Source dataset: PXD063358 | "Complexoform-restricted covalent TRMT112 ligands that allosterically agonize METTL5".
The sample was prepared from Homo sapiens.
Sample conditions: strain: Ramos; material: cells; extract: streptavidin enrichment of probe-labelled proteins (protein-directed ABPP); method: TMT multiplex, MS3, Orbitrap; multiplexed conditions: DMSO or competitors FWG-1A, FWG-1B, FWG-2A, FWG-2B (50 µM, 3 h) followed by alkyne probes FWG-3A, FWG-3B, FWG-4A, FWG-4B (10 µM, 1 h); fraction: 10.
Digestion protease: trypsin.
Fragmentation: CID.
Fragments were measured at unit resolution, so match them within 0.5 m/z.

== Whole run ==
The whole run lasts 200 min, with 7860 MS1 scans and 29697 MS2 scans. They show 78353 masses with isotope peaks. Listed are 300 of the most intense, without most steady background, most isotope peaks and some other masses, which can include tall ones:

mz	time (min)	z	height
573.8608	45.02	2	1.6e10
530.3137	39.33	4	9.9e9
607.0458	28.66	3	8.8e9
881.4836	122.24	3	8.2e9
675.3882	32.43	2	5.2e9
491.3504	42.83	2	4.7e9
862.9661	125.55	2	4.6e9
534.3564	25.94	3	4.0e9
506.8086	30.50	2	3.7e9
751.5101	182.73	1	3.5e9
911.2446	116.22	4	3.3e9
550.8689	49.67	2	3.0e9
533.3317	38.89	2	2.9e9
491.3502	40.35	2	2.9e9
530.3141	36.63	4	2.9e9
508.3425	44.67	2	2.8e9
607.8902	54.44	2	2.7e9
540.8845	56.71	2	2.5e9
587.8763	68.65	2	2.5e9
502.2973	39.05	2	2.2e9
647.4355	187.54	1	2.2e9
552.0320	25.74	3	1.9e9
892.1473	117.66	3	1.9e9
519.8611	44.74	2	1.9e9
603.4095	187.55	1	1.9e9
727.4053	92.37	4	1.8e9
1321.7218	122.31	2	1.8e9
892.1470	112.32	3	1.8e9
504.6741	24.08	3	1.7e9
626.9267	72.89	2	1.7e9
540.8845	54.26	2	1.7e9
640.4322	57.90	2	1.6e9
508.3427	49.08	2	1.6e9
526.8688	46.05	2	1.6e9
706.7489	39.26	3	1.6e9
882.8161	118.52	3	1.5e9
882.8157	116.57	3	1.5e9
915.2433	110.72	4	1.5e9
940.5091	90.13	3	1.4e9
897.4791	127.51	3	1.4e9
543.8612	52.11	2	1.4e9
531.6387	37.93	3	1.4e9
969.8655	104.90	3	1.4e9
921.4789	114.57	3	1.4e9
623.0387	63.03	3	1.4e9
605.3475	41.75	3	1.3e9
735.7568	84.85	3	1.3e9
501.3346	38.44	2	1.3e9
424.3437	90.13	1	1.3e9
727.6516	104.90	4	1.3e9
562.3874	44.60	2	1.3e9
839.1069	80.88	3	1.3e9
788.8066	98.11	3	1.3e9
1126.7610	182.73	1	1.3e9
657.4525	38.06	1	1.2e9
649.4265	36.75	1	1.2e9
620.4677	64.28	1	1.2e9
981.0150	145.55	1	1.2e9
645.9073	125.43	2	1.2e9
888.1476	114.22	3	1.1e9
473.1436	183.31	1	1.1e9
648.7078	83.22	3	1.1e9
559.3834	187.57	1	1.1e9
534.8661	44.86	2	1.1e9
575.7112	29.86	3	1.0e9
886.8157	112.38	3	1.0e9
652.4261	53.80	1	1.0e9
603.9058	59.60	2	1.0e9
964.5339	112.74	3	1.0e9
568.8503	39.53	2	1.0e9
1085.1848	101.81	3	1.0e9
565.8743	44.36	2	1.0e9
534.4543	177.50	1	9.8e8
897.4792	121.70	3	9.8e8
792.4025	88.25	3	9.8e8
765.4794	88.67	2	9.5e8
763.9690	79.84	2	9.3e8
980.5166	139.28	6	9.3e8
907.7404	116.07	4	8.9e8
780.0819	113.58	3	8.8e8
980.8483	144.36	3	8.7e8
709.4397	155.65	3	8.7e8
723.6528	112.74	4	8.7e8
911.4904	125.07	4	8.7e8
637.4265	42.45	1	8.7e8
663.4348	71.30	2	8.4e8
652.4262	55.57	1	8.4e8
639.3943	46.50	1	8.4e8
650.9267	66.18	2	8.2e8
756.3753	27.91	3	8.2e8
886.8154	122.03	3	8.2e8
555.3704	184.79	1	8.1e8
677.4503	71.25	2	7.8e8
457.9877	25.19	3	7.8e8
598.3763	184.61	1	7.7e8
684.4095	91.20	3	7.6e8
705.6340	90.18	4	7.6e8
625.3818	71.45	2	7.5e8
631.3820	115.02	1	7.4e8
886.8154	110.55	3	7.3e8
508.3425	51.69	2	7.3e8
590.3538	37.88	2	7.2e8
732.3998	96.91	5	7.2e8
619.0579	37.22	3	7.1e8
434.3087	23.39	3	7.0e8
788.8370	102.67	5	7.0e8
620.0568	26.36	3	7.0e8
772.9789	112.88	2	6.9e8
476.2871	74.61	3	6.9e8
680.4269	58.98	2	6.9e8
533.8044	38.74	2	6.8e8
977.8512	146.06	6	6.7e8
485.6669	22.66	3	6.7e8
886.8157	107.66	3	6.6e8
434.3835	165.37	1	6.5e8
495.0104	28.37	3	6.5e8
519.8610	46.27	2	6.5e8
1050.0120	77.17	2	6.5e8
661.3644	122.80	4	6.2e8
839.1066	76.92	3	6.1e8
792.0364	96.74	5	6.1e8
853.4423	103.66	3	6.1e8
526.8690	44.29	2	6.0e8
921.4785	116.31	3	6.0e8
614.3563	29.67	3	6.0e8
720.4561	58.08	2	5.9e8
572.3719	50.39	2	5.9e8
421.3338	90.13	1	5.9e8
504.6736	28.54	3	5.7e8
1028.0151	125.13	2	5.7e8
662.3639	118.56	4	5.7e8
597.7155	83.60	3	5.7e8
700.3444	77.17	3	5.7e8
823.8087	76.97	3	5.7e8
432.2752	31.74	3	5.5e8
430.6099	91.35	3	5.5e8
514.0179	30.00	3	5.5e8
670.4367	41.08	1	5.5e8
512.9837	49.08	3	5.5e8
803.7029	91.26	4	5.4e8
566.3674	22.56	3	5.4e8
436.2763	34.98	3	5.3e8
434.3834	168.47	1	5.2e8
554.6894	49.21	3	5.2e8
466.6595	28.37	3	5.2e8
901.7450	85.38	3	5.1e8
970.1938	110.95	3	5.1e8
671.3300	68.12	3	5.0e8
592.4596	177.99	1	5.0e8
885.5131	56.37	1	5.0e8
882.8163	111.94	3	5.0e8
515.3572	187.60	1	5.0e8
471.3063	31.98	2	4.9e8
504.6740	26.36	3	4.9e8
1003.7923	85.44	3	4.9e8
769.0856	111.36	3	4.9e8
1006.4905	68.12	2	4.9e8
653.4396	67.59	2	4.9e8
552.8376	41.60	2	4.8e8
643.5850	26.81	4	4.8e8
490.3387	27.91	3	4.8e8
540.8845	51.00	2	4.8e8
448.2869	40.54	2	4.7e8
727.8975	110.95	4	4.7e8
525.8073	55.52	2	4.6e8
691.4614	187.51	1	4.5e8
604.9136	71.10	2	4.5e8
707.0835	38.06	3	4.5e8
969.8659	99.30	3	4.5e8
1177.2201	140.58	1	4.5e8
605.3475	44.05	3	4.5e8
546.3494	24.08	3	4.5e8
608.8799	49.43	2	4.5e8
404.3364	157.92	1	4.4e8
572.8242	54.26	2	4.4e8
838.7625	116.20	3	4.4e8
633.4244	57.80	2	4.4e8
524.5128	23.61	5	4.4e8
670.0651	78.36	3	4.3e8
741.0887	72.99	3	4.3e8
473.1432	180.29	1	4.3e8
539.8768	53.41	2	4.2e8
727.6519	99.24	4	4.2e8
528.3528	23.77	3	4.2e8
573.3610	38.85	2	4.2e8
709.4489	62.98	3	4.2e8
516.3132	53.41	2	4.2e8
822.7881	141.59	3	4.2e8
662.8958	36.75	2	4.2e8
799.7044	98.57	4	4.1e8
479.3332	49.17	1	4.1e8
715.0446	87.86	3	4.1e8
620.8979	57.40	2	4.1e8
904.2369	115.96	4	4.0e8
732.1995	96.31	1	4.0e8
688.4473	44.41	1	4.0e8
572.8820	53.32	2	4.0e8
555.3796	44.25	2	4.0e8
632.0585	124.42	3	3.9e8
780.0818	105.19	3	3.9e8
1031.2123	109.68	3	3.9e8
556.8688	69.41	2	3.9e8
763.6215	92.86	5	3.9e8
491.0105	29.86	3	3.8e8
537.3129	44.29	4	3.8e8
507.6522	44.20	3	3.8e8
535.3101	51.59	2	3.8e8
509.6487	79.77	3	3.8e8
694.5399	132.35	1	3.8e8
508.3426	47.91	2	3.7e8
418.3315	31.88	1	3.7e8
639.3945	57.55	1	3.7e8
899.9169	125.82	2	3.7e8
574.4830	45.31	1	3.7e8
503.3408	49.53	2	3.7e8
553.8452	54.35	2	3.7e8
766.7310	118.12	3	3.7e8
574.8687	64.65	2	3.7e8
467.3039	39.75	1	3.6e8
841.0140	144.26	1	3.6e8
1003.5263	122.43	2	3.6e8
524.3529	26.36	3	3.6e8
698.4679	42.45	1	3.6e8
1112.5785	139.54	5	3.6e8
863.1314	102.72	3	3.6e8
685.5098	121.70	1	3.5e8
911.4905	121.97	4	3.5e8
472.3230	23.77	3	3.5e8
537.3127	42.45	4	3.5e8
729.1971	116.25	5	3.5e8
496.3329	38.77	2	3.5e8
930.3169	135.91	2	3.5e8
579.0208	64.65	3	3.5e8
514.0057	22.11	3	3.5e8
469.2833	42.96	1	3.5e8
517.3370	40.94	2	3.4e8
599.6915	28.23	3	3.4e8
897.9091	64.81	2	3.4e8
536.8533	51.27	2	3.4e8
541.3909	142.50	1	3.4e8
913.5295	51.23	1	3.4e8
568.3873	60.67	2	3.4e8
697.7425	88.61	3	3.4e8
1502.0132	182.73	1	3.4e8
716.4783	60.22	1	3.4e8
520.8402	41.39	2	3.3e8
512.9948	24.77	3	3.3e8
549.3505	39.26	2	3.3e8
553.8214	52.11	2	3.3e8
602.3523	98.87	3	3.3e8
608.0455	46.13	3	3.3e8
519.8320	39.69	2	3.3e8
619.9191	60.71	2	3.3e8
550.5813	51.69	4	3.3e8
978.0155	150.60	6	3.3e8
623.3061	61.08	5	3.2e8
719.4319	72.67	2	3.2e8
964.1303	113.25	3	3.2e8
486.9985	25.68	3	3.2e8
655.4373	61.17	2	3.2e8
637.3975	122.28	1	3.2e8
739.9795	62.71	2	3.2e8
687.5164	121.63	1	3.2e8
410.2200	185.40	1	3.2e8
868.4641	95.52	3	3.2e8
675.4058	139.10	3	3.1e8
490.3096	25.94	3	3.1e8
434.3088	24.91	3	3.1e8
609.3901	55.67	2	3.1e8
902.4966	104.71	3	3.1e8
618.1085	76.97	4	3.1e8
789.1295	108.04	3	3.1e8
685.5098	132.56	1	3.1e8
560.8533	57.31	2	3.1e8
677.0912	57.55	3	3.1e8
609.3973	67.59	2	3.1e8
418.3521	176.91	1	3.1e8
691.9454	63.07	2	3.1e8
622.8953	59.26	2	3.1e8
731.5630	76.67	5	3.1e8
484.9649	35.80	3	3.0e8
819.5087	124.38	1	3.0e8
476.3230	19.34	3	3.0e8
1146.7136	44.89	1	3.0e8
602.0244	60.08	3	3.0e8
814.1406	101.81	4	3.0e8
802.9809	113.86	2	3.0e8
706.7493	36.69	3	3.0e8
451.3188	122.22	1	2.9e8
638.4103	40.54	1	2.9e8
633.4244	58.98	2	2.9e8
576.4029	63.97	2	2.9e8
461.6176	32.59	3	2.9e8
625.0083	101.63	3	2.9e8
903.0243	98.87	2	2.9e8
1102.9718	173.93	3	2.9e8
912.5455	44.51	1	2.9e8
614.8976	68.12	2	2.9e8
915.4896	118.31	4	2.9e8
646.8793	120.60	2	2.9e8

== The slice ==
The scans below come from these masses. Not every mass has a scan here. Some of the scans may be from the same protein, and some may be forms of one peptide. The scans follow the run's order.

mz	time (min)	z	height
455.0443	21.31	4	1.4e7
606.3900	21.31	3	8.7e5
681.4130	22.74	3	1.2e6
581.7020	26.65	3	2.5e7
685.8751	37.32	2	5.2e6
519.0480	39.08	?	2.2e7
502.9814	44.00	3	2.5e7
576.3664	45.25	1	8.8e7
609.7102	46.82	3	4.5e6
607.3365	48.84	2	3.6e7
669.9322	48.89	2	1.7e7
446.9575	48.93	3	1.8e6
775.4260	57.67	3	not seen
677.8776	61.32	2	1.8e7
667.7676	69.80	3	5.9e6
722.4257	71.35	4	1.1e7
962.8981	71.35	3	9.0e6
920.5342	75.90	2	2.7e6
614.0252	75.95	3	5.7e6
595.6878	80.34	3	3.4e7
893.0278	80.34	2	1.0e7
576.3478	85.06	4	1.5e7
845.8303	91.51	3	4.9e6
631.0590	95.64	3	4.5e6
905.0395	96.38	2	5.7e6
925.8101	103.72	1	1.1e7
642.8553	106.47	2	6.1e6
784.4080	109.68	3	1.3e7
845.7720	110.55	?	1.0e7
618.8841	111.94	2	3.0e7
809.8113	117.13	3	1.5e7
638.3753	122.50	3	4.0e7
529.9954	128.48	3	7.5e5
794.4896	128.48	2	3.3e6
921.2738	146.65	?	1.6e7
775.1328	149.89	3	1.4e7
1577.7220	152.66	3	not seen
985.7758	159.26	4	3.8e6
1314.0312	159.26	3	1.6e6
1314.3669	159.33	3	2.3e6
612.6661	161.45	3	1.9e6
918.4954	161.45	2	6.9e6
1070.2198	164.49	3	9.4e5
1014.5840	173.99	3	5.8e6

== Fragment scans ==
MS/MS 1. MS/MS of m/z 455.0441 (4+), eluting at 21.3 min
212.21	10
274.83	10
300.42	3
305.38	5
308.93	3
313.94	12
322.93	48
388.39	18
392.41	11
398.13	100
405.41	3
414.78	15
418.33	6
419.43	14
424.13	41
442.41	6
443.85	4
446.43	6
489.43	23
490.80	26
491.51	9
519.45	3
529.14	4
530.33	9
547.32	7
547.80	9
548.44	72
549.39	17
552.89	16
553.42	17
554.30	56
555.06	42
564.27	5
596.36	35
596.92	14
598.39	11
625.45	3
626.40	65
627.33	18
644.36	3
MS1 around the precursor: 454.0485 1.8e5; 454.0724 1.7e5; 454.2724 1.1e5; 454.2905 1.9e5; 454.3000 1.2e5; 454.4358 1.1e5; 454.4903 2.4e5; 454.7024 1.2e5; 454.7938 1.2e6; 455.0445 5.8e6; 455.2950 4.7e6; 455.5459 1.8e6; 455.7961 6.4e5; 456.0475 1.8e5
Matches:
- [TMTpro]-LAHPNK[TMTpro]PK[TMTpro] [almost certain, 99%]
Fragment ions: 274.83 [y2^2+], 313.94 [b3^2+], 398.13 [y5^3+], 418.33 [b1], 419.43 [b5^2+], 424.13 [b6^3+], 443.85 [y6^3+], 489.43 [b2], 530.33 [y2-18], 547.80 [y4^2+], 548.44 [y2], 549.39 [y2 iso1], 596.36 [y5^2+], 598.39 [a3], 626.40 [b3], 627.33 [b3 iso1]

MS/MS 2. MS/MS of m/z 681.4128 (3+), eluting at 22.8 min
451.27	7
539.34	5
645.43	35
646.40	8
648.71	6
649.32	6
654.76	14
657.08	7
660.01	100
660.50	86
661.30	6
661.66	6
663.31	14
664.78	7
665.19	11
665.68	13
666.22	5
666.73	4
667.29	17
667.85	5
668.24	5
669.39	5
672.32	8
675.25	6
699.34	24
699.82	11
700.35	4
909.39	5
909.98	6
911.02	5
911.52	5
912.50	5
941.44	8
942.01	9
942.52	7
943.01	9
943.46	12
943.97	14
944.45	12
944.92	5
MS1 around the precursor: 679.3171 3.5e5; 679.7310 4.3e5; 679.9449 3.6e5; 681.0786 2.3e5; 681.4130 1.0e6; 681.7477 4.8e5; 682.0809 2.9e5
Matches:
- [TMTpro]-AVM[Oxidation]QSQK[TMTpro]PPK[TMTpro] [highly likely, 90%]
Fragment ions: 451.27 [y1], 645.43 [y3], 646.40 [y3 iso1], 699.34 [b7^2+]

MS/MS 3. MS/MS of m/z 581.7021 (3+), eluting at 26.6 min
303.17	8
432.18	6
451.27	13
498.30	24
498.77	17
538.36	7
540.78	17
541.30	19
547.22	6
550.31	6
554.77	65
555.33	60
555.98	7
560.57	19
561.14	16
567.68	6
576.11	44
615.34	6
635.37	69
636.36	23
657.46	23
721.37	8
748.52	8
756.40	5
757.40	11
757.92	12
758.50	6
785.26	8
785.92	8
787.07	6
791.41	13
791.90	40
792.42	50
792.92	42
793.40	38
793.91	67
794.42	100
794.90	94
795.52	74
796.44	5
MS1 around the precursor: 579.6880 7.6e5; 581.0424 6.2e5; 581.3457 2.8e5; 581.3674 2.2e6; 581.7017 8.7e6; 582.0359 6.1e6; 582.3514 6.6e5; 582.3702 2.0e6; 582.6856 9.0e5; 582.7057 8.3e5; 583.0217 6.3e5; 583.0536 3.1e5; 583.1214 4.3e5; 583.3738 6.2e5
Matches:
- [TMTpro]-K[TMTpro]SGNLPSK[TMTpro] [almost certain, 99%]
Fragment ions: 451.27 [y1], 498.30 [b4^2+], 538.36 [y2], 554.77 [b5^2+], 576.11 [precursor-18^3+], 635.37 [y3], 636.36 [y3 iso1], 748.52 [y4]

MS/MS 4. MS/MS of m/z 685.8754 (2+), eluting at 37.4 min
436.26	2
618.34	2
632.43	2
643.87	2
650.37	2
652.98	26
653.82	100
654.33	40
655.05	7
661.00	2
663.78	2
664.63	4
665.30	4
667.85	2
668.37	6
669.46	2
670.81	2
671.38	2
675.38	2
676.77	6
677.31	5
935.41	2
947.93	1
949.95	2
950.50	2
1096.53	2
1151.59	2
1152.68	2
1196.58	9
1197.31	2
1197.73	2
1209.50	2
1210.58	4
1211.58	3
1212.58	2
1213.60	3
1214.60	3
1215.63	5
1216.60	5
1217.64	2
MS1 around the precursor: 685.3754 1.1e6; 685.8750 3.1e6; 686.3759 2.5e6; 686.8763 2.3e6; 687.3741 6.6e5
Matches:
- [TMTpro]-MITAM[Oxidation]NTIR [highly likely, 90%]
Fragment ions: 436.26 [b1], 676.77 [precursor-18^2+], 935.41 [y8], 1196.58 [b8]

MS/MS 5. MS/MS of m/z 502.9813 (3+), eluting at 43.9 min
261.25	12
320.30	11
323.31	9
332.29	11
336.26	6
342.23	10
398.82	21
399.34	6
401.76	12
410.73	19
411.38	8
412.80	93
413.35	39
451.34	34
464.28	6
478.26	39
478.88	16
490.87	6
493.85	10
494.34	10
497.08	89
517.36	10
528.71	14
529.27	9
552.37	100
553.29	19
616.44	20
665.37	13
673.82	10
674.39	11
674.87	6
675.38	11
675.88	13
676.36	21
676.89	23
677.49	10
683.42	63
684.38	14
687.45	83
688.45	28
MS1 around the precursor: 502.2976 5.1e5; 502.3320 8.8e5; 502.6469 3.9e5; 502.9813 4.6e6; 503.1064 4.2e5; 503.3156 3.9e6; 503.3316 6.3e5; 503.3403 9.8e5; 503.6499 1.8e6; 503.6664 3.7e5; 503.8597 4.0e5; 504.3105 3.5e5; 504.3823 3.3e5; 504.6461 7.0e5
Matches:
- [TMTpro]-LVVAHMTK[TMTpro] [almost certain, 99%]
Fragment ions: 342.23 [y3^2+], 410.73 [y4^2+], 412.80 [b5^2+], 451.34 [y1], 478.26 [b6^2+], 497.08 [precursor-18^3+], 517.36 [b2], 529.27 [b7^2+], 552.37 [y2], 553.29 [y2 iso1], 616.44 [b3], 665.37 [y3-18], 683.42 [y3], 684.38 [y3 iso1], 687.45 [b4], 688.45 [b4 iso1]

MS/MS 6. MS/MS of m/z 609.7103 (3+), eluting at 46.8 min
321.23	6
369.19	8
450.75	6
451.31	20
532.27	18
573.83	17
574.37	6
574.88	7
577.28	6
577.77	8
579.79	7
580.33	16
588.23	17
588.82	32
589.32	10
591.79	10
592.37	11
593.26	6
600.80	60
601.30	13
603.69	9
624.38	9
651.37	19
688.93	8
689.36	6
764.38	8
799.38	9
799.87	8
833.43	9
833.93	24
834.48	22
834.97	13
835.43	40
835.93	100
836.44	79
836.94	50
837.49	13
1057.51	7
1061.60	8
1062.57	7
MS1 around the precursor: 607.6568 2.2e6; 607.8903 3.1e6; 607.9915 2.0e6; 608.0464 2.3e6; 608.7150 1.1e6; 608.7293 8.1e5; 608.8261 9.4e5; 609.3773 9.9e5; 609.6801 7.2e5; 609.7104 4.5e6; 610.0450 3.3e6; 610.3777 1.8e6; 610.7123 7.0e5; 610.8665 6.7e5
Matches:
- [TMTpro]-K[TMTpro]YYLAEK[TMTpro] [almost certain, 99%]
Fragment ions: 369.19 [b1^2+], 450.75 [b2^2+], 451.31 [y1], 532.27 [b3^2+], 579.79 [b4-18^2+], 580.33 [y2], 588.82 [b4^2+], 603.69 [precursor-18^3+], 624.38 [b5^2+], 651.37 [y3], 688.93 [b6^2+], 764.38 [y4]

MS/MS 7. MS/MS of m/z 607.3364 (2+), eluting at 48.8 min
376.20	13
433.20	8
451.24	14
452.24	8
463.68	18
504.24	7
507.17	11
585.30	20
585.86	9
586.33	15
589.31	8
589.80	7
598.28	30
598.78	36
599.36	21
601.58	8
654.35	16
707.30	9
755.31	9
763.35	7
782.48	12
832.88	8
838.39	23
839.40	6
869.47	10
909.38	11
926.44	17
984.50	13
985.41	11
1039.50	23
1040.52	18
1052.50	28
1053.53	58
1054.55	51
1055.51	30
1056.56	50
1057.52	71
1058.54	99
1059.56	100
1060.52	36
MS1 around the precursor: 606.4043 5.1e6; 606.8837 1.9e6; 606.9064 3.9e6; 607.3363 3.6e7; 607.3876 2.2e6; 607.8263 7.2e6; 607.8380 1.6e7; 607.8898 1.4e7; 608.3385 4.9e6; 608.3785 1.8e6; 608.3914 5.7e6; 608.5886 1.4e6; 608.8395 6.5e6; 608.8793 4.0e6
Matches:
- [TMTpro]-AMFTNGLR [almost certain, 99%]
Fragment ions: 376.20 [b1], 507.17 [b2], 598.78 [precursor-18^2+], 654.35 [b3], 707.30 [y6], 755.31 [b4], 838.39 [y7], 839.40 [y7 iso1], 869.47 [b5], 909.38 [b6-17], 926.44 [b6], 1039.50 [b7], 1040.52 [b7 iso1]

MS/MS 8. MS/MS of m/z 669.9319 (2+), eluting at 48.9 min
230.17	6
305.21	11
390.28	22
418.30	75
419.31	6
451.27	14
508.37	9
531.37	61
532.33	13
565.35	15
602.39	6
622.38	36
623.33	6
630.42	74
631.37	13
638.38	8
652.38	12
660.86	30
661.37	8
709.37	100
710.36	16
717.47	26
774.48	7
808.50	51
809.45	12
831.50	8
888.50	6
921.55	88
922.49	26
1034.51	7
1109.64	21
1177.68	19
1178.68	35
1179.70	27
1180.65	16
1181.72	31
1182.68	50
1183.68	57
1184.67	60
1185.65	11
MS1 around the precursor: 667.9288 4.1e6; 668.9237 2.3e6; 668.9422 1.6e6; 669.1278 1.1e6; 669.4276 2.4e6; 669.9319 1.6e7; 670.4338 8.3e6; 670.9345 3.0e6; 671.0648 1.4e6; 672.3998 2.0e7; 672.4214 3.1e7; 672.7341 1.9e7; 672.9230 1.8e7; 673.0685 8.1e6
Matches:
- [TMTpro]-ILVSGGGK[TMTpro] [almost certain, 99%]
Fragment ions: 390.28 [a1], 418.30 [b1], 419.31 [b1 iso1], 451.27 [y1], 508.37 [y2], 531.37 [b2], 532.33 [b2 iso1], 565.35 [y3], 602.39 [a3], 622.38 [y4], 623.33 [y4 iso1], 630.42 [b3], 631.37 [b3 iso1], 660.86 [precursor-18^2+], 709.37 [y5], 710.36 [y5 iso1], 717.47 [b4], 774.48 [b5], 808.50 [y6], 809.45 [y6 iso1], 831.50 [b6], 888.50 [b7], 921.55 [y7], 922.49 [y7 iso1]

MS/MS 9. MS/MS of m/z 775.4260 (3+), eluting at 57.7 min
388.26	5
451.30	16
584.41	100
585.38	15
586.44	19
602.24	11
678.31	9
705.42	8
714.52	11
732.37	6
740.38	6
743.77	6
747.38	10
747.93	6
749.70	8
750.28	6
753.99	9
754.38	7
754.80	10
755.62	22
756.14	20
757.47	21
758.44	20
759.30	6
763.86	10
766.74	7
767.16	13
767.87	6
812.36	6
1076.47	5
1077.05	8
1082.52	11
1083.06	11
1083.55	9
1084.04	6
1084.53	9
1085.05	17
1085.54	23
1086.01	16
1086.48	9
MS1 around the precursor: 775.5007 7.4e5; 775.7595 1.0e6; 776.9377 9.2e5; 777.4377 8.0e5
Matches:
- [TMTpro]-AQSNPYYNGPHLNLK[TMTpro] [highly likely, 90%]
Fragment ions: 451.30 [y1], 678.31 [y3], 705.42 [b4], 767.16 [b11^2+], 1082.52 [y7]

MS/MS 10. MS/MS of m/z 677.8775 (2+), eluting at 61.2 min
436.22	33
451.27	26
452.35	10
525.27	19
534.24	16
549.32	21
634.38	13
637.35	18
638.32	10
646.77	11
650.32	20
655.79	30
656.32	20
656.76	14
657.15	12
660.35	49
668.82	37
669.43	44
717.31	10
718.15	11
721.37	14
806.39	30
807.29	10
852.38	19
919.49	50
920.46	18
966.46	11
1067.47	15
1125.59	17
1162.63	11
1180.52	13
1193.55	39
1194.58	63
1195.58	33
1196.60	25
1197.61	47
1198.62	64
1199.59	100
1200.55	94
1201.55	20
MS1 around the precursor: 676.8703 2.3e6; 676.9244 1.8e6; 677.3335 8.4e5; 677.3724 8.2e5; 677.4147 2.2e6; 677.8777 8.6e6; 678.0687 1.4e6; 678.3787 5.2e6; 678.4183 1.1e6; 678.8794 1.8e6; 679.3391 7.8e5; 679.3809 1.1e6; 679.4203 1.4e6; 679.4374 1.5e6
Compared with scan 4, this peptide measures about 16.00 Da lighter. Shared peaks include scan 4's b1. Shifted by that mass: that scan's b8 to 1180.52, y8 to 919.49.
Matches:
- [TMTpro]-MITAMNTIR [almost certain, 99%]
Fragment ions: 436.22 [b1], 451.27 [y8-18^2+], 549.32 [b2], 634.38 [y5], 650.32 [b3], 668.82 [precursor-18^2+], 721.37 [b4], 806.39 [y7], 807.29 [y7 iso1], 852.38 [b5], 919.49 [y8], 920.46 [y8 iso1], 966.46 [b6], 1067.47 [b7], 1162.63 [b8-18], 1180.52 [b8]

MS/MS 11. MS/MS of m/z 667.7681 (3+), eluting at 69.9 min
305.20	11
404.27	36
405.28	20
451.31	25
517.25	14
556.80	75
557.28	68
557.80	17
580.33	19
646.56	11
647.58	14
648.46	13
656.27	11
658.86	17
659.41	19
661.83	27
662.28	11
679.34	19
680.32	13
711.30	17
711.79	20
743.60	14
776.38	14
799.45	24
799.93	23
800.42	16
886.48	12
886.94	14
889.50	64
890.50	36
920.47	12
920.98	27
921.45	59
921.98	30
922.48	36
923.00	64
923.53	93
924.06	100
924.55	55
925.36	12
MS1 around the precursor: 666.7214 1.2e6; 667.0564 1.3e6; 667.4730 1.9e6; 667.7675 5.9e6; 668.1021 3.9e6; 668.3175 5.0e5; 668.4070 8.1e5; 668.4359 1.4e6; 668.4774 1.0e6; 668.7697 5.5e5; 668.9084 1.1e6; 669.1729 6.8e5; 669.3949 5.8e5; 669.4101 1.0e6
Matches:
- [TMTpro]-VIYK[TMTpro]PIVEK[TMTpro] [almost certain, 99%]
Fragment ions: 404.27 [b1], 451.31 [y1], 517.25 [b2], 556.80 [b4^2+], 580.33 [y2], 679.34 [y3], 711.79 [b7^2+], 799.45 [y8^2+], 889.50 [y5], 890.50 [y5 iso1]

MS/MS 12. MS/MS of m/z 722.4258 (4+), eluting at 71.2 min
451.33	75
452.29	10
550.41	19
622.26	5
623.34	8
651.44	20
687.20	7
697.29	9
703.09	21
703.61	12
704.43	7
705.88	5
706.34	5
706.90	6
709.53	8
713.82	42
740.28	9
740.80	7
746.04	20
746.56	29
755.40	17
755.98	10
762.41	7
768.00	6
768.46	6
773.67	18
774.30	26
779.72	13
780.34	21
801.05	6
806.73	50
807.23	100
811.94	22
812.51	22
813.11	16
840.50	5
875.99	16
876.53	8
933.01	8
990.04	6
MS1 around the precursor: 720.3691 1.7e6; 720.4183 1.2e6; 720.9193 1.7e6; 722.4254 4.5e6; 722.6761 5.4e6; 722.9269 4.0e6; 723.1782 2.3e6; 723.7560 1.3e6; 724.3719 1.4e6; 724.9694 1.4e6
Matches:
- [TMTpro]-K[TMTpro]APIQTYVLGANNQETVK[TMTpro] [almost certain, 99%]
Fragment ions: 451.33 [y1], 452.29 [y1 iso1], 550.41 [y2], 651.44 [y3], 705.88 [b7^2+], 709.53 [a1], 755.40 [b8^2+], 762.41 [y4-18], 780.34 [y4], 840.50 [b10^2+], 875.99 [b11^2+], 933.01 [b12^2+], 990.04 [b13^2+]

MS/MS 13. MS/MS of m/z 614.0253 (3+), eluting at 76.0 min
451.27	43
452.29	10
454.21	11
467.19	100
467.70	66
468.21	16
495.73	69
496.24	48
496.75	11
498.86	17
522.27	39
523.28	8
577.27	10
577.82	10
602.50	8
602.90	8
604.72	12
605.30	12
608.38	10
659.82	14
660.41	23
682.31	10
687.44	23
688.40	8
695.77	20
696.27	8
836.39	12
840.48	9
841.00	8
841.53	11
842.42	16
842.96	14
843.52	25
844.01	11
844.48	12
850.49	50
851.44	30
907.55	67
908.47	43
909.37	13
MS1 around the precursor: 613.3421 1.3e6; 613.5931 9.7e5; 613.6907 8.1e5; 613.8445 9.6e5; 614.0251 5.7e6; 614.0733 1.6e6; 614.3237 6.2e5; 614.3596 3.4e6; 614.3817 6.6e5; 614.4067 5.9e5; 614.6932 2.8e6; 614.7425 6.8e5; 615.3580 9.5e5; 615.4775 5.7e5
Matches:
- [TMTpro]-GVLLYGPPGC[Carbamidomethyl]AK[TMTpro] [almost certain, 99%]
Fragment ions: 451.27 [y1], 452.29 [y1 iso1], 454.21 [b6^2+], 467.19 [y6^2+], 495.73 [y7^2+], 522.27 [y2], 523.28 [y2 iso1], 577.27 [y8^2+], 659.82 [b10^2+], 682.31 [y3], 687.44 [b4], 688.40 [b4 iso1], 836.39 [y5], 850.49 [b5], 851.44 [b5 iso1], 907.55 [b6], 908.47 [b6 iso1]

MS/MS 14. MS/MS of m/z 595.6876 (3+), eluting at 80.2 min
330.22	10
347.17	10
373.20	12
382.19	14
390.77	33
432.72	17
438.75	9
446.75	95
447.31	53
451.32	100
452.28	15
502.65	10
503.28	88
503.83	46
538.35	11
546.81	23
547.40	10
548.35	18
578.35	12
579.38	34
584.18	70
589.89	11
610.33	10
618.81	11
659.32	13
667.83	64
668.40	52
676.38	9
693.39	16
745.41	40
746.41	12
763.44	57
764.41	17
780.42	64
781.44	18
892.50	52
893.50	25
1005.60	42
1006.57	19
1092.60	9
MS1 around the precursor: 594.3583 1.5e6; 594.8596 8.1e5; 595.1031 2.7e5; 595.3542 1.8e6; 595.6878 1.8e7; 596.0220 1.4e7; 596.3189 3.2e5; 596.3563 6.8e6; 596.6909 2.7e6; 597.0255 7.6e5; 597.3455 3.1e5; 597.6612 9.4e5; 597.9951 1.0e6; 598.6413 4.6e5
Matches:
- [TMTpro]-VLNNFISNQK[TMTpro] [almost certain, 99%]
Fragment ions: 347.17 [y3^2+], 373.20 [b4^2+], 390.77 [y4^2+], 446.75 [b5^2+], 447.31 [y5^2+], 451.32 [y1], 452.28 [y1 iso1], 503.28 [b6^2+], 546.81 [b7^2+], 579.38 [y2], 589.89 [precursor-18^3+], 667.83 [b9^2+], 676.38 [y3-17], 693.39 [y3], 745.41 [b4], 746.41 [b4 iso1], 763.44 [y4-17], 764.41 [y4-17 iso1], 780.42 [y4], 781.44 [y4 iso1], 892.50 [b5], 1005.60 [b6], 1006.57 [b6 iso1], 1092.60 [b7]

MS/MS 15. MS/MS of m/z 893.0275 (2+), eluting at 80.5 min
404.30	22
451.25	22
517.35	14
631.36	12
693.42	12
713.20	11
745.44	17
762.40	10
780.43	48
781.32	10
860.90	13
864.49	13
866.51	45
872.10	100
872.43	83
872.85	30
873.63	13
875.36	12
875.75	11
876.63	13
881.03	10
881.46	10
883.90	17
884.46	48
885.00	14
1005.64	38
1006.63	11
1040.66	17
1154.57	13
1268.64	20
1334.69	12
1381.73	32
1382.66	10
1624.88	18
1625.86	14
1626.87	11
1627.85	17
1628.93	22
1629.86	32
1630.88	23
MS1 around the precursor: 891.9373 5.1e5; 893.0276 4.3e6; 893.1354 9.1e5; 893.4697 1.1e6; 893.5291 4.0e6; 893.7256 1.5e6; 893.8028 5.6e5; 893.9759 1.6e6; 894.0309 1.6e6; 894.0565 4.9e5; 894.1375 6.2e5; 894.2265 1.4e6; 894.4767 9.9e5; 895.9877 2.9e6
The same neutral mass as scan 14, at another charge and at about the same time. Shared peaks include that scan's b4, b6, y1, y3 and y4.
Matches:
- [TMTpro]-VLNNFISNQK[TMTpro] [almost certain, 99%]
Fragment ions: 404.30 [b1], 451.25 [y1], 517.35 [b2], 631.36 [b3], 693.42 [y3], 745.44 [b4], 762.40 [y4-18], 780.43 [y4], 781.32 [y4 iso1], 864.49 [a5], 883.90 [precursor-18^2+], 1005.64 [b6], 1006.63 [b6 iso1], 1040.66 [y6], 1154.57 [y7], 1268.64 [y8], 1334.69 [b9], 1381.73 [y9], 1382.66 [y9 iso1]

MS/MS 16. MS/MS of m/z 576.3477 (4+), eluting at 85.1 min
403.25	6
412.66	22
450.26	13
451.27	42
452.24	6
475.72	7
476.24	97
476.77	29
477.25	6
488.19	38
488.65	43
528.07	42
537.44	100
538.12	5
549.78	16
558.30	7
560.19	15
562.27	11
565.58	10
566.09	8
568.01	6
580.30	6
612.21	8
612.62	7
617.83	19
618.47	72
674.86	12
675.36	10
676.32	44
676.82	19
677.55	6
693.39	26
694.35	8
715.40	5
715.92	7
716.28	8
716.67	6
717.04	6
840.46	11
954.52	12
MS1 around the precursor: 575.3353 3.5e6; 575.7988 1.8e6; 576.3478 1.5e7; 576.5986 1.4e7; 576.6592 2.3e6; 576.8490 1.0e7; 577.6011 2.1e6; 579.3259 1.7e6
Matches:
- [TMTpro]-VK[TMTpro]DFHINFLEK[TMTpro] [almost certain, 99%]
Fragment ions: 412.66 [b5^3+], 450.26 [b6^3+], 451.27 [y1], 452.24 [y1 iso1], 476.24 [b3^2+], 488.65 [b7^3+], 537.44 [b8^3+], 549.78 [b4^2+], 562.27 [y2-18], 580.30 [y2], 618.47 [b5^2+], 674.86 [b6^2+], 676.32 [y8^2+], 693.39 [y3], 694.35 [y3 iso1], 840.46 [y4], 954.52 [y5]

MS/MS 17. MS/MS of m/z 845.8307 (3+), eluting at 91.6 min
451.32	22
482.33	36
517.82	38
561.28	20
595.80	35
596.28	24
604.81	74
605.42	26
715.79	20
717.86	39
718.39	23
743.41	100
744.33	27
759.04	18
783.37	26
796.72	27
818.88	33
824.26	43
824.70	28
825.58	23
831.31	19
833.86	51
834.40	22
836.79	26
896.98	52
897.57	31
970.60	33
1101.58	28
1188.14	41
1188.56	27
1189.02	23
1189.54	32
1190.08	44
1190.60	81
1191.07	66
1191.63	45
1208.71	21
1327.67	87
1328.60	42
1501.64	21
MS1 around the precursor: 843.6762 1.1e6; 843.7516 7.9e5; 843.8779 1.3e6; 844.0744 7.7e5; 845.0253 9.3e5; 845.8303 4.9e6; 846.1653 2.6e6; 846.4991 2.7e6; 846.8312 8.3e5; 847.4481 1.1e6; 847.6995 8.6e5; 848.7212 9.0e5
Matches:
- [TMTpro]-K[TMTpro]IIASSPEMNLPTVSALR [highly likely, 90%]
Fragment ions: 482.33 [b3^2+], 517.82 [b4^2+], 561.28 [b5^2+], 604.81 [b6^2+], 717.86 [b8^2+], 743.41 [y7], 744.33 [y7 iso1], 783.37 [b9^2+], 831.31 [b10-18^2+], 834.40 [y16-18^2+], 896.98 [b11^2+], 970.60 [y9], 1101.58 [y10], 1208.71 [b6], 1327.67 [y12], 1328.60 [y12 iso1], 1501.64 [y14]

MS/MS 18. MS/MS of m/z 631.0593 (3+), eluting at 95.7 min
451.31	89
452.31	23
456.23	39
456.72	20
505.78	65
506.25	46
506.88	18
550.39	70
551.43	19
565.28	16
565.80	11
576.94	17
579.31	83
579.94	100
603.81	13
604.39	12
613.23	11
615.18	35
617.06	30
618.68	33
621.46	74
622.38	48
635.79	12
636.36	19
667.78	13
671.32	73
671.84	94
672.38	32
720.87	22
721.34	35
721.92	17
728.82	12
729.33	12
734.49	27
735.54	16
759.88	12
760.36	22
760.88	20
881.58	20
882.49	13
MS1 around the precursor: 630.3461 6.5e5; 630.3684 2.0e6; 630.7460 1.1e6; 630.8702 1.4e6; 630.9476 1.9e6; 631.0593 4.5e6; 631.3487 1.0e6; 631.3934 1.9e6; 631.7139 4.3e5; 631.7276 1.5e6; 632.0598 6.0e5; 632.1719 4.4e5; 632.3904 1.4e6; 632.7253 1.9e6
Matches:
- [TMTpro]-LQLHDVFIAVK[TMTpro] [almost certain, 99%]
Fragment ions: 451.31 [y1], 452.31 [y1 iso1], 456.23 [b5^2+], 505.78 [b6^2+], 550.39 [y2], 551.43 [y2 iso1], 579.31 [b7^2+], 604.39 [y3-17], 617.06 [y8^2+], 621.46 [y3], 636.36 [b8^2+], 671.84 [b9^2+], 721.34 [b10^2+], 734.49 [y4], 735.54 [y4 iso1], 881.58 [y5], 882.49 [y5 iso1]

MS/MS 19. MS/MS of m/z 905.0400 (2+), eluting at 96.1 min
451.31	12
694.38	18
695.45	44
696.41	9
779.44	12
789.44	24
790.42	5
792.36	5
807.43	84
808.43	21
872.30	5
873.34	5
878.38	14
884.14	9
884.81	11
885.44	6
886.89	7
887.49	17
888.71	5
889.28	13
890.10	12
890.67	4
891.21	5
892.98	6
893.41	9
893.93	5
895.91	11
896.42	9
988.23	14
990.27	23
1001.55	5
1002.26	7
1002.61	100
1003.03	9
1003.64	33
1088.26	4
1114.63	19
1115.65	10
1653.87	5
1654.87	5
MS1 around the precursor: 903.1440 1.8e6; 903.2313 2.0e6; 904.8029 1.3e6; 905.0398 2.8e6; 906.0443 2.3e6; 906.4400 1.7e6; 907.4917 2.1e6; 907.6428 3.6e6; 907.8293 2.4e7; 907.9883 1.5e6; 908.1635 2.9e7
Matches:
- [TMTpro]-SNTSLPPLPFK[TMTpro] [almost certain, 99%]
Fragment ions: 451.31 [y1], 694.38 [b4], 695.45 [y3], 696.41 [y3 iso1], 779.44 [a5], 789.44 [b5-18], 807.43 [b5], 887.49 [b6-17], 895.91 [precursor-18^2+], 1001.55 [b7], 1002.61 [y6], 1114.63 [b8]

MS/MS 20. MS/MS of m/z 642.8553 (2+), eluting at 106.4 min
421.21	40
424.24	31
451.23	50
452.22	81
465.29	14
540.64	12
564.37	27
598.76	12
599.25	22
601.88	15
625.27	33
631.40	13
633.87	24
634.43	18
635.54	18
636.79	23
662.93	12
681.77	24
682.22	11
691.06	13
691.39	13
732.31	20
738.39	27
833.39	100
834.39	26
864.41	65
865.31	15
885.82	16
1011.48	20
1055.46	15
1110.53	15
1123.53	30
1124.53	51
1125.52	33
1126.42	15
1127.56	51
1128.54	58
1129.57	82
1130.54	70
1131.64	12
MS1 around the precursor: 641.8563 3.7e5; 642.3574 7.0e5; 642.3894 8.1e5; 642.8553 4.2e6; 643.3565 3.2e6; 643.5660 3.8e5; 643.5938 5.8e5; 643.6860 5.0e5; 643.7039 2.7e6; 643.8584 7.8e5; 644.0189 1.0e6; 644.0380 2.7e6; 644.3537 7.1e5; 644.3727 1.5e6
Matches:
- [TMTpro]-FPWEFVR [highly likely, 85%]
Fragment ions: 421.21 [y3], 424.24 [a1], 452.22 [b1], 633.87 [precursor-18^2+], 833.39 [y6], 834.39 [y6 iso1], 864.41 [b4], 865.31 [b4 iso1], 1011.48 [b5], 1110.53 [b6]

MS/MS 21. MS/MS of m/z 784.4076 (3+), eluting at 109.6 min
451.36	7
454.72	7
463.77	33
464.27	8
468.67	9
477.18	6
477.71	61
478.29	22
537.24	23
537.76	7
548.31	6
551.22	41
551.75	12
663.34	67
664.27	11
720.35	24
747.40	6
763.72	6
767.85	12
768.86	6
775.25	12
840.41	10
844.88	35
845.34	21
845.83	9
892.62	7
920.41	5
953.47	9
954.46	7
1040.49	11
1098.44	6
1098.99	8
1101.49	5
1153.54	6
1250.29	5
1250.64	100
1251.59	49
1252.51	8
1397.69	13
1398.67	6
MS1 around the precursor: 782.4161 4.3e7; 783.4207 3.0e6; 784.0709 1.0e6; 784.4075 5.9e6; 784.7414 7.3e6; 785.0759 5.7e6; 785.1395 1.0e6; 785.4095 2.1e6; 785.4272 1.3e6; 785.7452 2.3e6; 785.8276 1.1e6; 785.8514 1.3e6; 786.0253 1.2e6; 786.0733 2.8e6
Matches:
- [TMTpro]-SGVDGPHFPLSLSTC[Carbamidomethyl]LFGR [almost certain, 99%]
Fragment ions: 477.18 [y8^2+], 477.71 [b7^2+], 548.31 [b3], 551.22 [b8^2+], 663.34 [b4], 664.27 [b4 iso1], 720.35 [b5], 747.40 [b12-18^2+], 767.85 [y13^2+], 840.41 [y7], 844.88 [y15^2+], 953.47 [y8], 1040.49 [y9], 1101.49 [b8], 1153.54 [y10], 1250.64 [y11], 1251.59 [y11 iso1], 1397.69 [y12]

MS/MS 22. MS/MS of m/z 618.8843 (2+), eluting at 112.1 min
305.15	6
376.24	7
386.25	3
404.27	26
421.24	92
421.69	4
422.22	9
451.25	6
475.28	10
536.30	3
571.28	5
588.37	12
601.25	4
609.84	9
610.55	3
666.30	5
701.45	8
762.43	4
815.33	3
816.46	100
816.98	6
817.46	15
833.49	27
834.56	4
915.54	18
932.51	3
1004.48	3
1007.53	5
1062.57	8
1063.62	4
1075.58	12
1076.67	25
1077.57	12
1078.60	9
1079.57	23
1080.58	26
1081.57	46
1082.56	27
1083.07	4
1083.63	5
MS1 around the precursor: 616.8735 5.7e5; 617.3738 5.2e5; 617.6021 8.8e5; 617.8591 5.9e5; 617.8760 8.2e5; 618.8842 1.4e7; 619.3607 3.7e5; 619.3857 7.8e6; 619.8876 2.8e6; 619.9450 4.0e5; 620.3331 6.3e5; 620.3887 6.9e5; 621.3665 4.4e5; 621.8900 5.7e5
Matches:
- [TMTpro]-VALLDVFR [almost certain, 99%]
Fragment ions: 305.15 [y2-17], 376.24 [a1], 404.27 [b1], 421.24 [y3], 475.28 [b2], 536.30 [y4], 588.37 [b3], 609.84 [precursor-18^2+], 701.45 [b4], 762.43 [y6], 816.46 [b5], 833.49 [y7], 834.56 [y7 iso1], 915.54 [b6], 1062.57 [b7], 1063.62 [b7 iso1]

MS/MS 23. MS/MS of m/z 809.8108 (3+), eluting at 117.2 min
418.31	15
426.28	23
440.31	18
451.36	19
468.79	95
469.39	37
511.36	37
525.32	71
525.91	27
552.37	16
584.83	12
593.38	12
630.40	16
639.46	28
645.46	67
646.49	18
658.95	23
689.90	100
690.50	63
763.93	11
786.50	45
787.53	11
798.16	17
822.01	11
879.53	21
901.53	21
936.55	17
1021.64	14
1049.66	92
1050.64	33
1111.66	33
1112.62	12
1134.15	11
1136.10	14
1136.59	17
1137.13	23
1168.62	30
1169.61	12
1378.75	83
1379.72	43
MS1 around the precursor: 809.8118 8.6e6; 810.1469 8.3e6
Matches:
- [TMTpro]-ILNPHGIPLGPLDFSTK[TMTpro] [almost certain, 99%]
Fragment ions: 418.31 [b1], 440.31 [b5^2+], 451.36 [y1], 468.79 [b6^2+], 525.32 [b7^2+], 552.37 [y2], 584.83 [y8^2+], 630.40 [b9^2+], 639.46 [y3], 645.46 [b3], 646.49 [b3 iso1], 658.95 [b10^2+], 689.90 [y10^2+], 763.93 [b12^2+], 786.50 [y4], 787.53 [y4 iso1], 879.53 [b5], 901.53 [y5], 936.55 [b6], 1021.64 [a7], 1049.66 [b7], 1050.64 [b7 iso1], 1111.66 [y7], 1112.62 [y7 iso1], 1168.62 [y8], 1169.61 [y8 iso1], 1378.75 [y10], 1379.72 [y10 iso1]

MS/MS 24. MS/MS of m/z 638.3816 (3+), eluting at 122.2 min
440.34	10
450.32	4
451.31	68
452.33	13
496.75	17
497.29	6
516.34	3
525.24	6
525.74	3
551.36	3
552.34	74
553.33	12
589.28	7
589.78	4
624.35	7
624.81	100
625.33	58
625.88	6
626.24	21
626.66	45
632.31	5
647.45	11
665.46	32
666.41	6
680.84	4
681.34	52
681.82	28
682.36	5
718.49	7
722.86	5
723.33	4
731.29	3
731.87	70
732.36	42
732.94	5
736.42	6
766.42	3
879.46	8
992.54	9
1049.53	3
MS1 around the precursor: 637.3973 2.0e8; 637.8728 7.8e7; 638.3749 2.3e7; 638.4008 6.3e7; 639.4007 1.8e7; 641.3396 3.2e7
Matches:
- [TMTpro]-AFENLLGQALTK[TMTpro] [almost certain, 99%]
Fragment ions: 440.34 [b5^2+], 451.31 [y1], 452.33 [y1 iso1], 496.75 [b6^2+], 516.34 [b7-18^2+], 525.24 [b7^2+], 552.34 [y2], 553.33 [y2 iso1], 589.28 [b8^2+], 624.35 [a3], 624.81 [b9^2+], 647.45 [y3-18], 665.46 [y3], 666.41 [y3 iso1], 681.34 [b10^2+], 718.49 [y4-18], 722.86 [b11-18^2+], 731.87 [b11^2+], 736.42 [y4], 766.42 [b4], 879.46 [b5], 992.54 [b6], 1049.53 [b7]

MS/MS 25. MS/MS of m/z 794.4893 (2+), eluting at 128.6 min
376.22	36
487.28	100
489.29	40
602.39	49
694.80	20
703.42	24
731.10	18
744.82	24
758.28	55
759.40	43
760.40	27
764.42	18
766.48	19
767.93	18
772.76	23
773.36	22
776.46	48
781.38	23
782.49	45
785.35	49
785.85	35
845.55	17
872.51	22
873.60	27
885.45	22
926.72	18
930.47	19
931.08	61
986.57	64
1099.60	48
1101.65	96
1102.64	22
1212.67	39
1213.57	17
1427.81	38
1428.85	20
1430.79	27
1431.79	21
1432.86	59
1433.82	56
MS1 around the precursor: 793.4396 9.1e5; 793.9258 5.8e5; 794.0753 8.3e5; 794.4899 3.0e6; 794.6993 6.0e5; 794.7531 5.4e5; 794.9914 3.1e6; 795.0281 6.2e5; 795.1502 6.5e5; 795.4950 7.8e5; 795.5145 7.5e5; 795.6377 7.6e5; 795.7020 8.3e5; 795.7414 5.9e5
Matches:
- [TMTpro]-ALLTGLLDLQAR [almost certain, 99%]
Fragment ions: 376.22 [b1], 487.28 [y4], 489.29 [b2], 602.39 [b3 or y5], 703.42 [b4], 785.35 [precursor-18^2+], 845.55 [a6], 873.60 [b6], 885.45 [y8], 986.57 [y9], 1099.60 [y10], 1101.65 [b8], 1102.64 [b8 iso1], 1212.67 [y11], 1213.57 [y11 iso1]

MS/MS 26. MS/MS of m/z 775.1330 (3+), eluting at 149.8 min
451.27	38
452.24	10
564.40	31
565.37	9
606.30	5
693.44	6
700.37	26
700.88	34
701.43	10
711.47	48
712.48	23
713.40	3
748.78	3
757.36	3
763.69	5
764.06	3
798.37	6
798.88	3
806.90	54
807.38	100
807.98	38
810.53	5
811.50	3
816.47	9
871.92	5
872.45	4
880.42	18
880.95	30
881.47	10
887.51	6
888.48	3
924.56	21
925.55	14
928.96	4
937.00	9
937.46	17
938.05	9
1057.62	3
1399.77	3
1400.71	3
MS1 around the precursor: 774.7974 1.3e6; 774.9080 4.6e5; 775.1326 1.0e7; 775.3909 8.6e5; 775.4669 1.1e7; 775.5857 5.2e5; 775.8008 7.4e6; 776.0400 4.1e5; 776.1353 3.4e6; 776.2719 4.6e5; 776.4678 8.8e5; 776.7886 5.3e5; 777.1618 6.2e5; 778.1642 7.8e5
Matches:
- [TMTpro]-LSTPIAGLDNINVFLK[TMTpro] [almost certain, 99%]
Fragment ions: 451.27 [y1], 452.24 [y1 iso1], 564.40 [y2], 565.37 [y2 iso1], 606.30 [b3], 693.44 [y3-18], 700.88 [b11^2+], 711.47 [y3], 712.48 [y3 iso1], 757.36 [b12^2+], 807.38 [b13^2+], 810.53 [y4], 811.50 [y4 iso1], 816.47 [b5], 880.95 [b14^2+], 887.51 [b6], 888.48 [b6 iso1], 924.56 [y5], 925.55 [y5 iso1], 937.46 [b15^2+], 1057.62 [b8], 1399.77 [b11], 1400.71 [b11 iso1]

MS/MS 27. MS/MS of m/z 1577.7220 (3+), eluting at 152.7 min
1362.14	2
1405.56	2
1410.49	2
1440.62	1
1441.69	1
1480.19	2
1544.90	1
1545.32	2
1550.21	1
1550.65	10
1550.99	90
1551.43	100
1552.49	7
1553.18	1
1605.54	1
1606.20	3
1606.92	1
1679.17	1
Matches: no reliable match

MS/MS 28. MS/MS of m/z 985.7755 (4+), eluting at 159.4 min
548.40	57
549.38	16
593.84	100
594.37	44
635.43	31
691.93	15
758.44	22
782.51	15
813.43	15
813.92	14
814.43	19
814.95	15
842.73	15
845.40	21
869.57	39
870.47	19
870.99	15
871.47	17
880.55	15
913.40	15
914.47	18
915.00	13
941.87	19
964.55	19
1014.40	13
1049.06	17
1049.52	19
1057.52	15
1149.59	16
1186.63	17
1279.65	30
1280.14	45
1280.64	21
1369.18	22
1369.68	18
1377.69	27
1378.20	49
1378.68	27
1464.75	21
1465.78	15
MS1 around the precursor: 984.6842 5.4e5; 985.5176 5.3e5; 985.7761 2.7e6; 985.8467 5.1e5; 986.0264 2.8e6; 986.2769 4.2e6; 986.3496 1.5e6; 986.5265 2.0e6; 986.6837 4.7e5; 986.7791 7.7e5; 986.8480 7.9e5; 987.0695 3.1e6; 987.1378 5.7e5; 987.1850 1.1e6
Matches:
- [TMTpro]-GIFTGSSGLQIVYLSGTESLNEPVPGYSFSPK[TMTpro] [highly likely, 90%]
Fragment ions: 548.40 [y2], 549.38 [y2 iso1], 593.84 [y8^2+], 594.37 [a3], 635.43 [y3], 691.93 [y10^2+], 782.51 [y4], 813.43 [y12^2+], 814.43 [b13^2+], 869.57 [y5], 870.47 [y5 iso1], 870.99 [b14^2+], 1057.52 [y17^2+], 1186.63 [y8], 1280.14 [b22^2+], 1378.20 [b24^2+]

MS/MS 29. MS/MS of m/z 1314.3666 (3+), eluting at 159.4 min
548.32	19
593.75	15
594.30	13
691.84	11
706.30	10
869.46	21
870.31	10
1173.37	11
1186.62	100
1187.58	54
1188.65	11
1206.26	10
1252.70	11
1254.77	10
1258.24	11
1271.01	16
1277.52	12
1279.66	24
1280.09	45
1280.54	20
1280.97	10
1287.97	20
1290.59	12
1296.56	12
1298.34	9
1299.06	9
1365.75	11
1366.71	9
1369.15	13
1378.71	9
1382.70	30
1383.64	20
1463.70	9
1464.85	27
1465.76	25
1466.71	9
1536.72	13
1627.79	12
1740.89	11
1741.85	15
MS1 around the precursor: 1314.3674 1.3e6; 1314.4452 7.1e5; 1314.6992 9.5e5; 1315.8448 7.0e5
Matches:
- [TMTpro]-GIFTGSSGLQIVYLSGTESLNEPVPGYSFSPK[TMTpro] isolated at M+1 [highly likely, 85%]
Fragment ions: 548.32 [y2], 593.75 [y8^2+], 594.30 [a3], 691.84 [y10^2+], 869.46 [y5], 870.31 [y5 iso1], 1186.62 [y8], 1187.58 [y8 iso1], 1206.26 [b21-18^2+], 1252.70 [b10], 1280.09 [b22^2+], 1287.97 [y21^2+], 1365.75 [b11], 1366.71 [b11 iso1], 1382.70 [y10], 1383.64 [y10 iso1], 1464.85 [b12], 1465.76 [b12 iso1], 1536.72 [b27^2+], 1627.79 [b13], 1740.89 [b14], 1741.85 [b14 iso1]

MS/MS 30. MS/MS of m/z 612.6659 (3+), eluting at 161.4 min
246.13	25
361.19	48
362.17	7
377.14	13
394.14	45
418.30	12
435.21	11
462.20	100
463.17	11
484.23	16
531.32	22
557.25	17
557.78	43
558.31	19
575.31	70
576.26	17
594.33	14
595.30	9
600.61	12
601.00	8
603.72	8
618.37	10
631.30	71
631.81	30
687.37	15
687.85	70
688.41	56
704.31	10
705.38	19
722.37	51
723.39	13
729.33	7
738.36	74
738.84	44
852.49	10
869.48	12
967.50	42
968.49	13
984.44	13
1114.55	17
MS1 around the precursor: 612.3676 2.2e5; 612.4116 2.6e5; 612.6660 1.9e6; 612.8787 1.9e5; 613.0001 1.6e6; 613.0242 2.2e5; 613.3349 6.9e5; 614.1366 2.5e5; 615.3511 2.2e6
Matches:
- [TMTpro]-LLSSFDFFLTDAR [almost certain, 99%]
Fragment ions: 246.13 [y2], 361.19 [y3], 418.30 [b1], 435.21 [y7^2+], 462.20 [y4], 463.17 [y4 iso1], 531.32 [b2], 557.25 [y5-18 or y9-18^2+], 557.78 [b7^2+], 575.31 [y5], 576.26 [y5 iso1], 601.00 [y10-18^2+], 618.37 [b3], 631.30 [b8^2+], 687.37 [b4-18], 687.85 [b9^2+], 704.31 [y6-18], 705.38 [b4], 722.37 [y6], 723.39 [y6 iso1], 729.33 [b10-18^2+], 738.36 [b10^2+], 852.49 [b5], 869.48 [y7], 967.50 [b6], 968.49 [b6 iso1], 984.44 [y8], 1114.55 [b7]

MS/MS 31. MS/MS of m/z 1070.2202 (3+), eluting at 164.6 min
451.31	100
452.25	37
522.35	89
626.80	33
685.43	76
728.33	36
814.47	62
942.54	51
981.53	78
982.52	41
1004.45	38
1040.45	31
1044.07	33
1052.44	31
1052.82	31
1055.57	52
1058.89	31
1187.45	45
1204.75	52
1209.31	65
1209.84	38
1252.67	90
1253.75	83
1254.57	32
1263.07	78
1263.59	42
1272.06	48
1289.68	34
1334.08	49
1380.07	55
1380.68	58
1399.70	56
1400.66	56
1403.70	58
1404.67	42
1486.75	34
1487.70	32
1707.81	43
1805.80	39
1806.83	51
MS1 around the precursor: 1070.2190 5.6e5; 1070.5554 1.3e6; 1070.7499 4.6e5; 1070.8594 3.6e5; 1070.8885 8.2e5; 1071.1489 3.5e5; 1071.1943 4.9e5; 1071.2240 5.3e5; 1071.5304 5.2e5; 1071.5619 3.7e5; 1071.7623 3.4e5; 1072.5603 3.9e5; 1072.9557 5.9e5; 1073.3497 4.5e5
Matches:
- [TMTpro]-FFEGPVTGIFSGYVNSM[Oxidation]LQEYAK[TMTpro] [almost certain, 99%]
Fragment ions: 451.31 [y1], 522.35 [y2], 685.43 [y3], 728.33 [b3], 814.47 [y4], 942.54 [y5], 981.53 [b6], 982.52 [b6 iso1], 1004.45 [b16^2+], 1055.57 [y6], 1252.67 [b9], 1253.75 [b9 iso1], 1263.07 [b20^2+], 1289.68 [y8], 1380.07 [b22^2+], 1399.70 [b10], 1400.66 [b10 iso1], 1403.70 [y9], 1404.67 [y9 iso1], 1486.75 [b11], 1487.70 [b11 iso1]

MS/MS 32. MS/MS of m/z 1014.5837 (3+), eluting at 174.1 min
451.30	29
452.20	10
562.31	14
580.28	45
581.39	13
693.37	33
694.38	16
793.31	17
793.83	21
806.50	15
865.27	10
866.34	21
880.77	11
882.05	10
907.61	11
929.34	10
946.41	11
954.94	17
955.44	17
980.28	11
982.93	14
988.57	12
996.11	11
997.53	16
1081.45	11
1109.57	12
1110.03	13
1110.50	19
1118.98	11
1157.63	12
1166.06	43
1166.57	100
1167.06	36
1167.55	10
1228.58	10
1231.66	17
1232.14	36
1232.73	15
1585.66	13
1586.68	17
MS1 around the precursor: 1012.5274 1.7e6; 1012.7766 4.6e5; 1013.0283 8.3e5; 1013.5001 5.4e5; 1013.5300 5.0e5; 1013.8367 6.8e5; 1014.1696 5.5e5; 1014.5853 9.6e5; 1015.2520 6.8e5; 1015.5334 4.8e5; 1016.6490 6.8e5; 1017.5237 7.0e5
Matches:
- [TMTpro]-FLESVEGNQNYPLLLLTLLEK[TMTpro] [almost certain, 99%]
Fragment ions: 451.30 [y1], 562.31 [y2-18], 580.28 [y2], 581.39 [y2 iso1], 693.37 [y3], 793.83 [b11^2+], 806.50 [y4], 907.61 [y5], 954.94 [b14^2+], 988.57 [y14^2+], 1081.45 [y16^2+], 1109.57 [b17-18^2+], 1118.98 [b17^2+], 1166.06 [b18-18^2+], 1232.14 [b19^2+], 1585.66 [b11]

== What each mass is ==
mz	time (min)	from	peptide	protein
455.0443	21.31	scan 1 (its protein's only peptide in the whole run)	[TMTpro]-LAHPNK[TMTpro]PK[TMTpro]	JPT2 (rests on one peptide)
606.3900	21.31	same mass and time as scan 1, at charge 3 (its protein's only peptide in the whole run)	[TMTpro]-LAHPNK[TMTpro]PK[TMTpro]	JPT2 (rests on one peptide)
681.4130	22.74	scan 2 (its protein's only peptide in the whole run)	[TMTpro]-AVM[Oxidation]QSQK[TMTpro]PPK[TMTpro]	SMC6 (rests on one peptide)
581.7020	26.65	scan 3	[TMTpro]-K[TMTpro]SGNLPSK[TMTpro]	MKI67
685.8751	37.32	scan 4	[TMTpro]-MITAM[Oxidation]NTIR	KEAP1
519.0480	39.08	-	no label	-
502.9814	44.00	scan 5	[TMTpro]-LVVAHMTK[TMTpro]	CEPT1 (or a close relative)
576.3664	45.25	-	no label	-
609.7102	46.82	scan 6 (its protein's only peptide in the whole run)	[TMTpro]-K[TMTpro]YYLAEK[TMTpro]	TEC (rests on one peptide)
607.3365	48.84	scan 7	[TMTpro]-AMFTNGLR	KEAP1
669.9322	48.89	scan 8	[TMTpro]-ILVSGGGK[TMTpro]	GPT2
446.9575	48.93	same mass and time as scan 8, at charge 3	[TMTpro]-ILVSGGGK[TMTpro]	GPT2
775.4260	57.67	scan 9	[TMTpro]-AQSNPYYNGPHLNLK[TMTpro]	LMO7
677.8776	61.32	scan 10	[TMTpro]-MITAMNTIR	KEAP1
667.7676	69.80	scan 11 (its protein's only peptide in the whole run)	[TMTpro]-VIYK[TMTpro]PIVEK[TMTpro]	ESCO2 (rests on one peptide)
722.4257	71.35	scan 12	[TMTpro]-K[TMTpro]APIQTYVLGANNQETVK[TMTpro]	CWF19L1
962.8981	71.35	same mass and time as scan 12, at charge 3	[TMTpro]-K[TMTpro]APIQTYVLGANNQETVK[TMTpro]	CWF19L1
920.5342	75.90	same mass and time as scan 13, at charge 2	[TMTpro]-GVLLYGPPGC[Carbamidomethyl]AK[TMTpro]	AFG2B
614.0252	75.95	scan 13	[TMTpro]-GVLLYGPPGC[Carbamidomethyl]AK[TMTpro]	AFG2B
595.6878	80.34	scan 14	[TMTpro]-VLNNFISNQK[TMTpro]	MKI67
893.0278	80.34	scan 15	[TMTpro]-VLNNFISNQK[TMTpro]	MKI67
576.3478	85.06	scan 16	[TMTpro]-VK[TMTpro]DFHINFLEK[TMTpro]	GPT2
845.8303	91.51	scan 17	[TMTpro]-K[TMTpro]IIASSPEMNLPTVSALR	PYCR2
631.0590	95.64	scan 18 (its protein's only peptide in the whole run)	[TMTpro]-LQLHDVFIAVK[TMTpro]	MFNG (rests on one peptide)
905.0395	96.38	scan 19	[TMTpro]-SNTSLPPLPFK[TMTpro]	MKI67
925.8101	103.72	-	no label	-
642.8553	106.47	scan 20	[TMTpro]-FPWEFVR	AFG2B
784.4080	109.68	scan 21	[TMTpro]-SGVDGPHFPLSLSTC[Carbamidomethyl]LFGR	MKI67
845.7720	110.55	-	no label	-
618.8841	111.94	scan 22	[TMTpro]-VALLDVFR	MCM3
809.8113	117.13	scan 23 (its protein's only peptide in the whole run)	[TMTpro]-ILNPHGIPLGPLDFSTK[TMTpro]	VRK2 (rests on one peptide)
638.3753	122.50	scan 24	[TMTpro]-AFENLLGQALTK[TMTpro]	LMO7
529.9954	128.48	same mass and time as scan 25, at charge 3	[TMTpro]-ALLTGLLDLQAR	ABAT
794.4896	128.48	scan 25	[TMTpro]-ALLTGLLDLQAR	ABAT
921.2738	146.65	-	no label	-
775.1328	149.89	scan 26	[TMTpro]-LSTPIAGLDNINVFLK[TMTpro]	LMO7
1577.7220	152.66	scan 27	no label	-
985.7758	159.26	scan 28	[TMTpro]-GIFTGSSGLQIVYLSGTESLNEPVPGYSFSPK[TMTpro]	CWF19L1
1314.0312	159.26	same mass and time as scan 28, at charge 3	[TMTpro]-GIFTGSSGLQIVYLSGTESLNEPVPGYSFSPK[TMTpro]	CWF19L1
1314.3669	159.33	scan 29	[TMTpro]-GIFTGSSGLQIVYLSGTESLNEPVPGYSFSPK[TMTpro] isolated at M+1	CWF19L1
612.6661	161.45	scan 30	[TMTpro]-LLSSFDFFLTDAR	RSL1D1
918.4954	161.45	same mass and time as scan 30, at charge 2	[TMTpro]-LLSSFDFFLTDAR	RSL1D1
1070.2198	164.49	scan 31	[TMTpro]-FFEGPVTGIFSGYVNSM[Oxidation]LQEYAK[TMTpro]	CSE1L
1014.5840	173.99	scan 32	[TMTpro]-FLESVEGNQNYPLLLLTLLEK[TMTpro]	CSE1L

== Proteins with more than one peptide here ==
- Scans 3, 14, 15, 19 and 21: 4 peptides of Proliferation marker protein Ki-67 (MKI67, P46013). These scans cover residues 13-31, 620-627, 736-745 and 2987-2997 of its 3256 residues.
- Scans 4, 7 and 10: 2 peptides of Kelch-like ECH-associated protein 1 (KEAP1, Q14145). These scans cover residues 109-116 and 499-507 of its 624 residues.
- Scans 8 and 16: 2 peptides of Alanine aminotransferase 2 (GPT2, Q8TD30). These scans cover residues 197-204 and 511-521 of its 523 residues.
- Scans 9, 24 and 26: 3 peptides of LIM domain only protein 7 (LMO7, Q8WWI1). These scans cover residues 115-130 and 180-206 of its 1683 residues.
- Scans 12, 28 and 29: 2 peptides of CWF19-like protein 1 (CWF19L1, Q69YN2). These scans cover residues 62-79 and 100-131 of its 538 residues.
- Scans 13 and 20: 2 peptides of ATPase family gene 2 protein homolog B (AFG2B, Q9BVQ7). These scans cover residues 486-492 and 500-511 of its 753 residues.
- Scans 31 and 32: 2 peptides of Exportin-2 (CSE1L, P55060). These scans cover residues 32-52 and 396-418 of its 971 residues.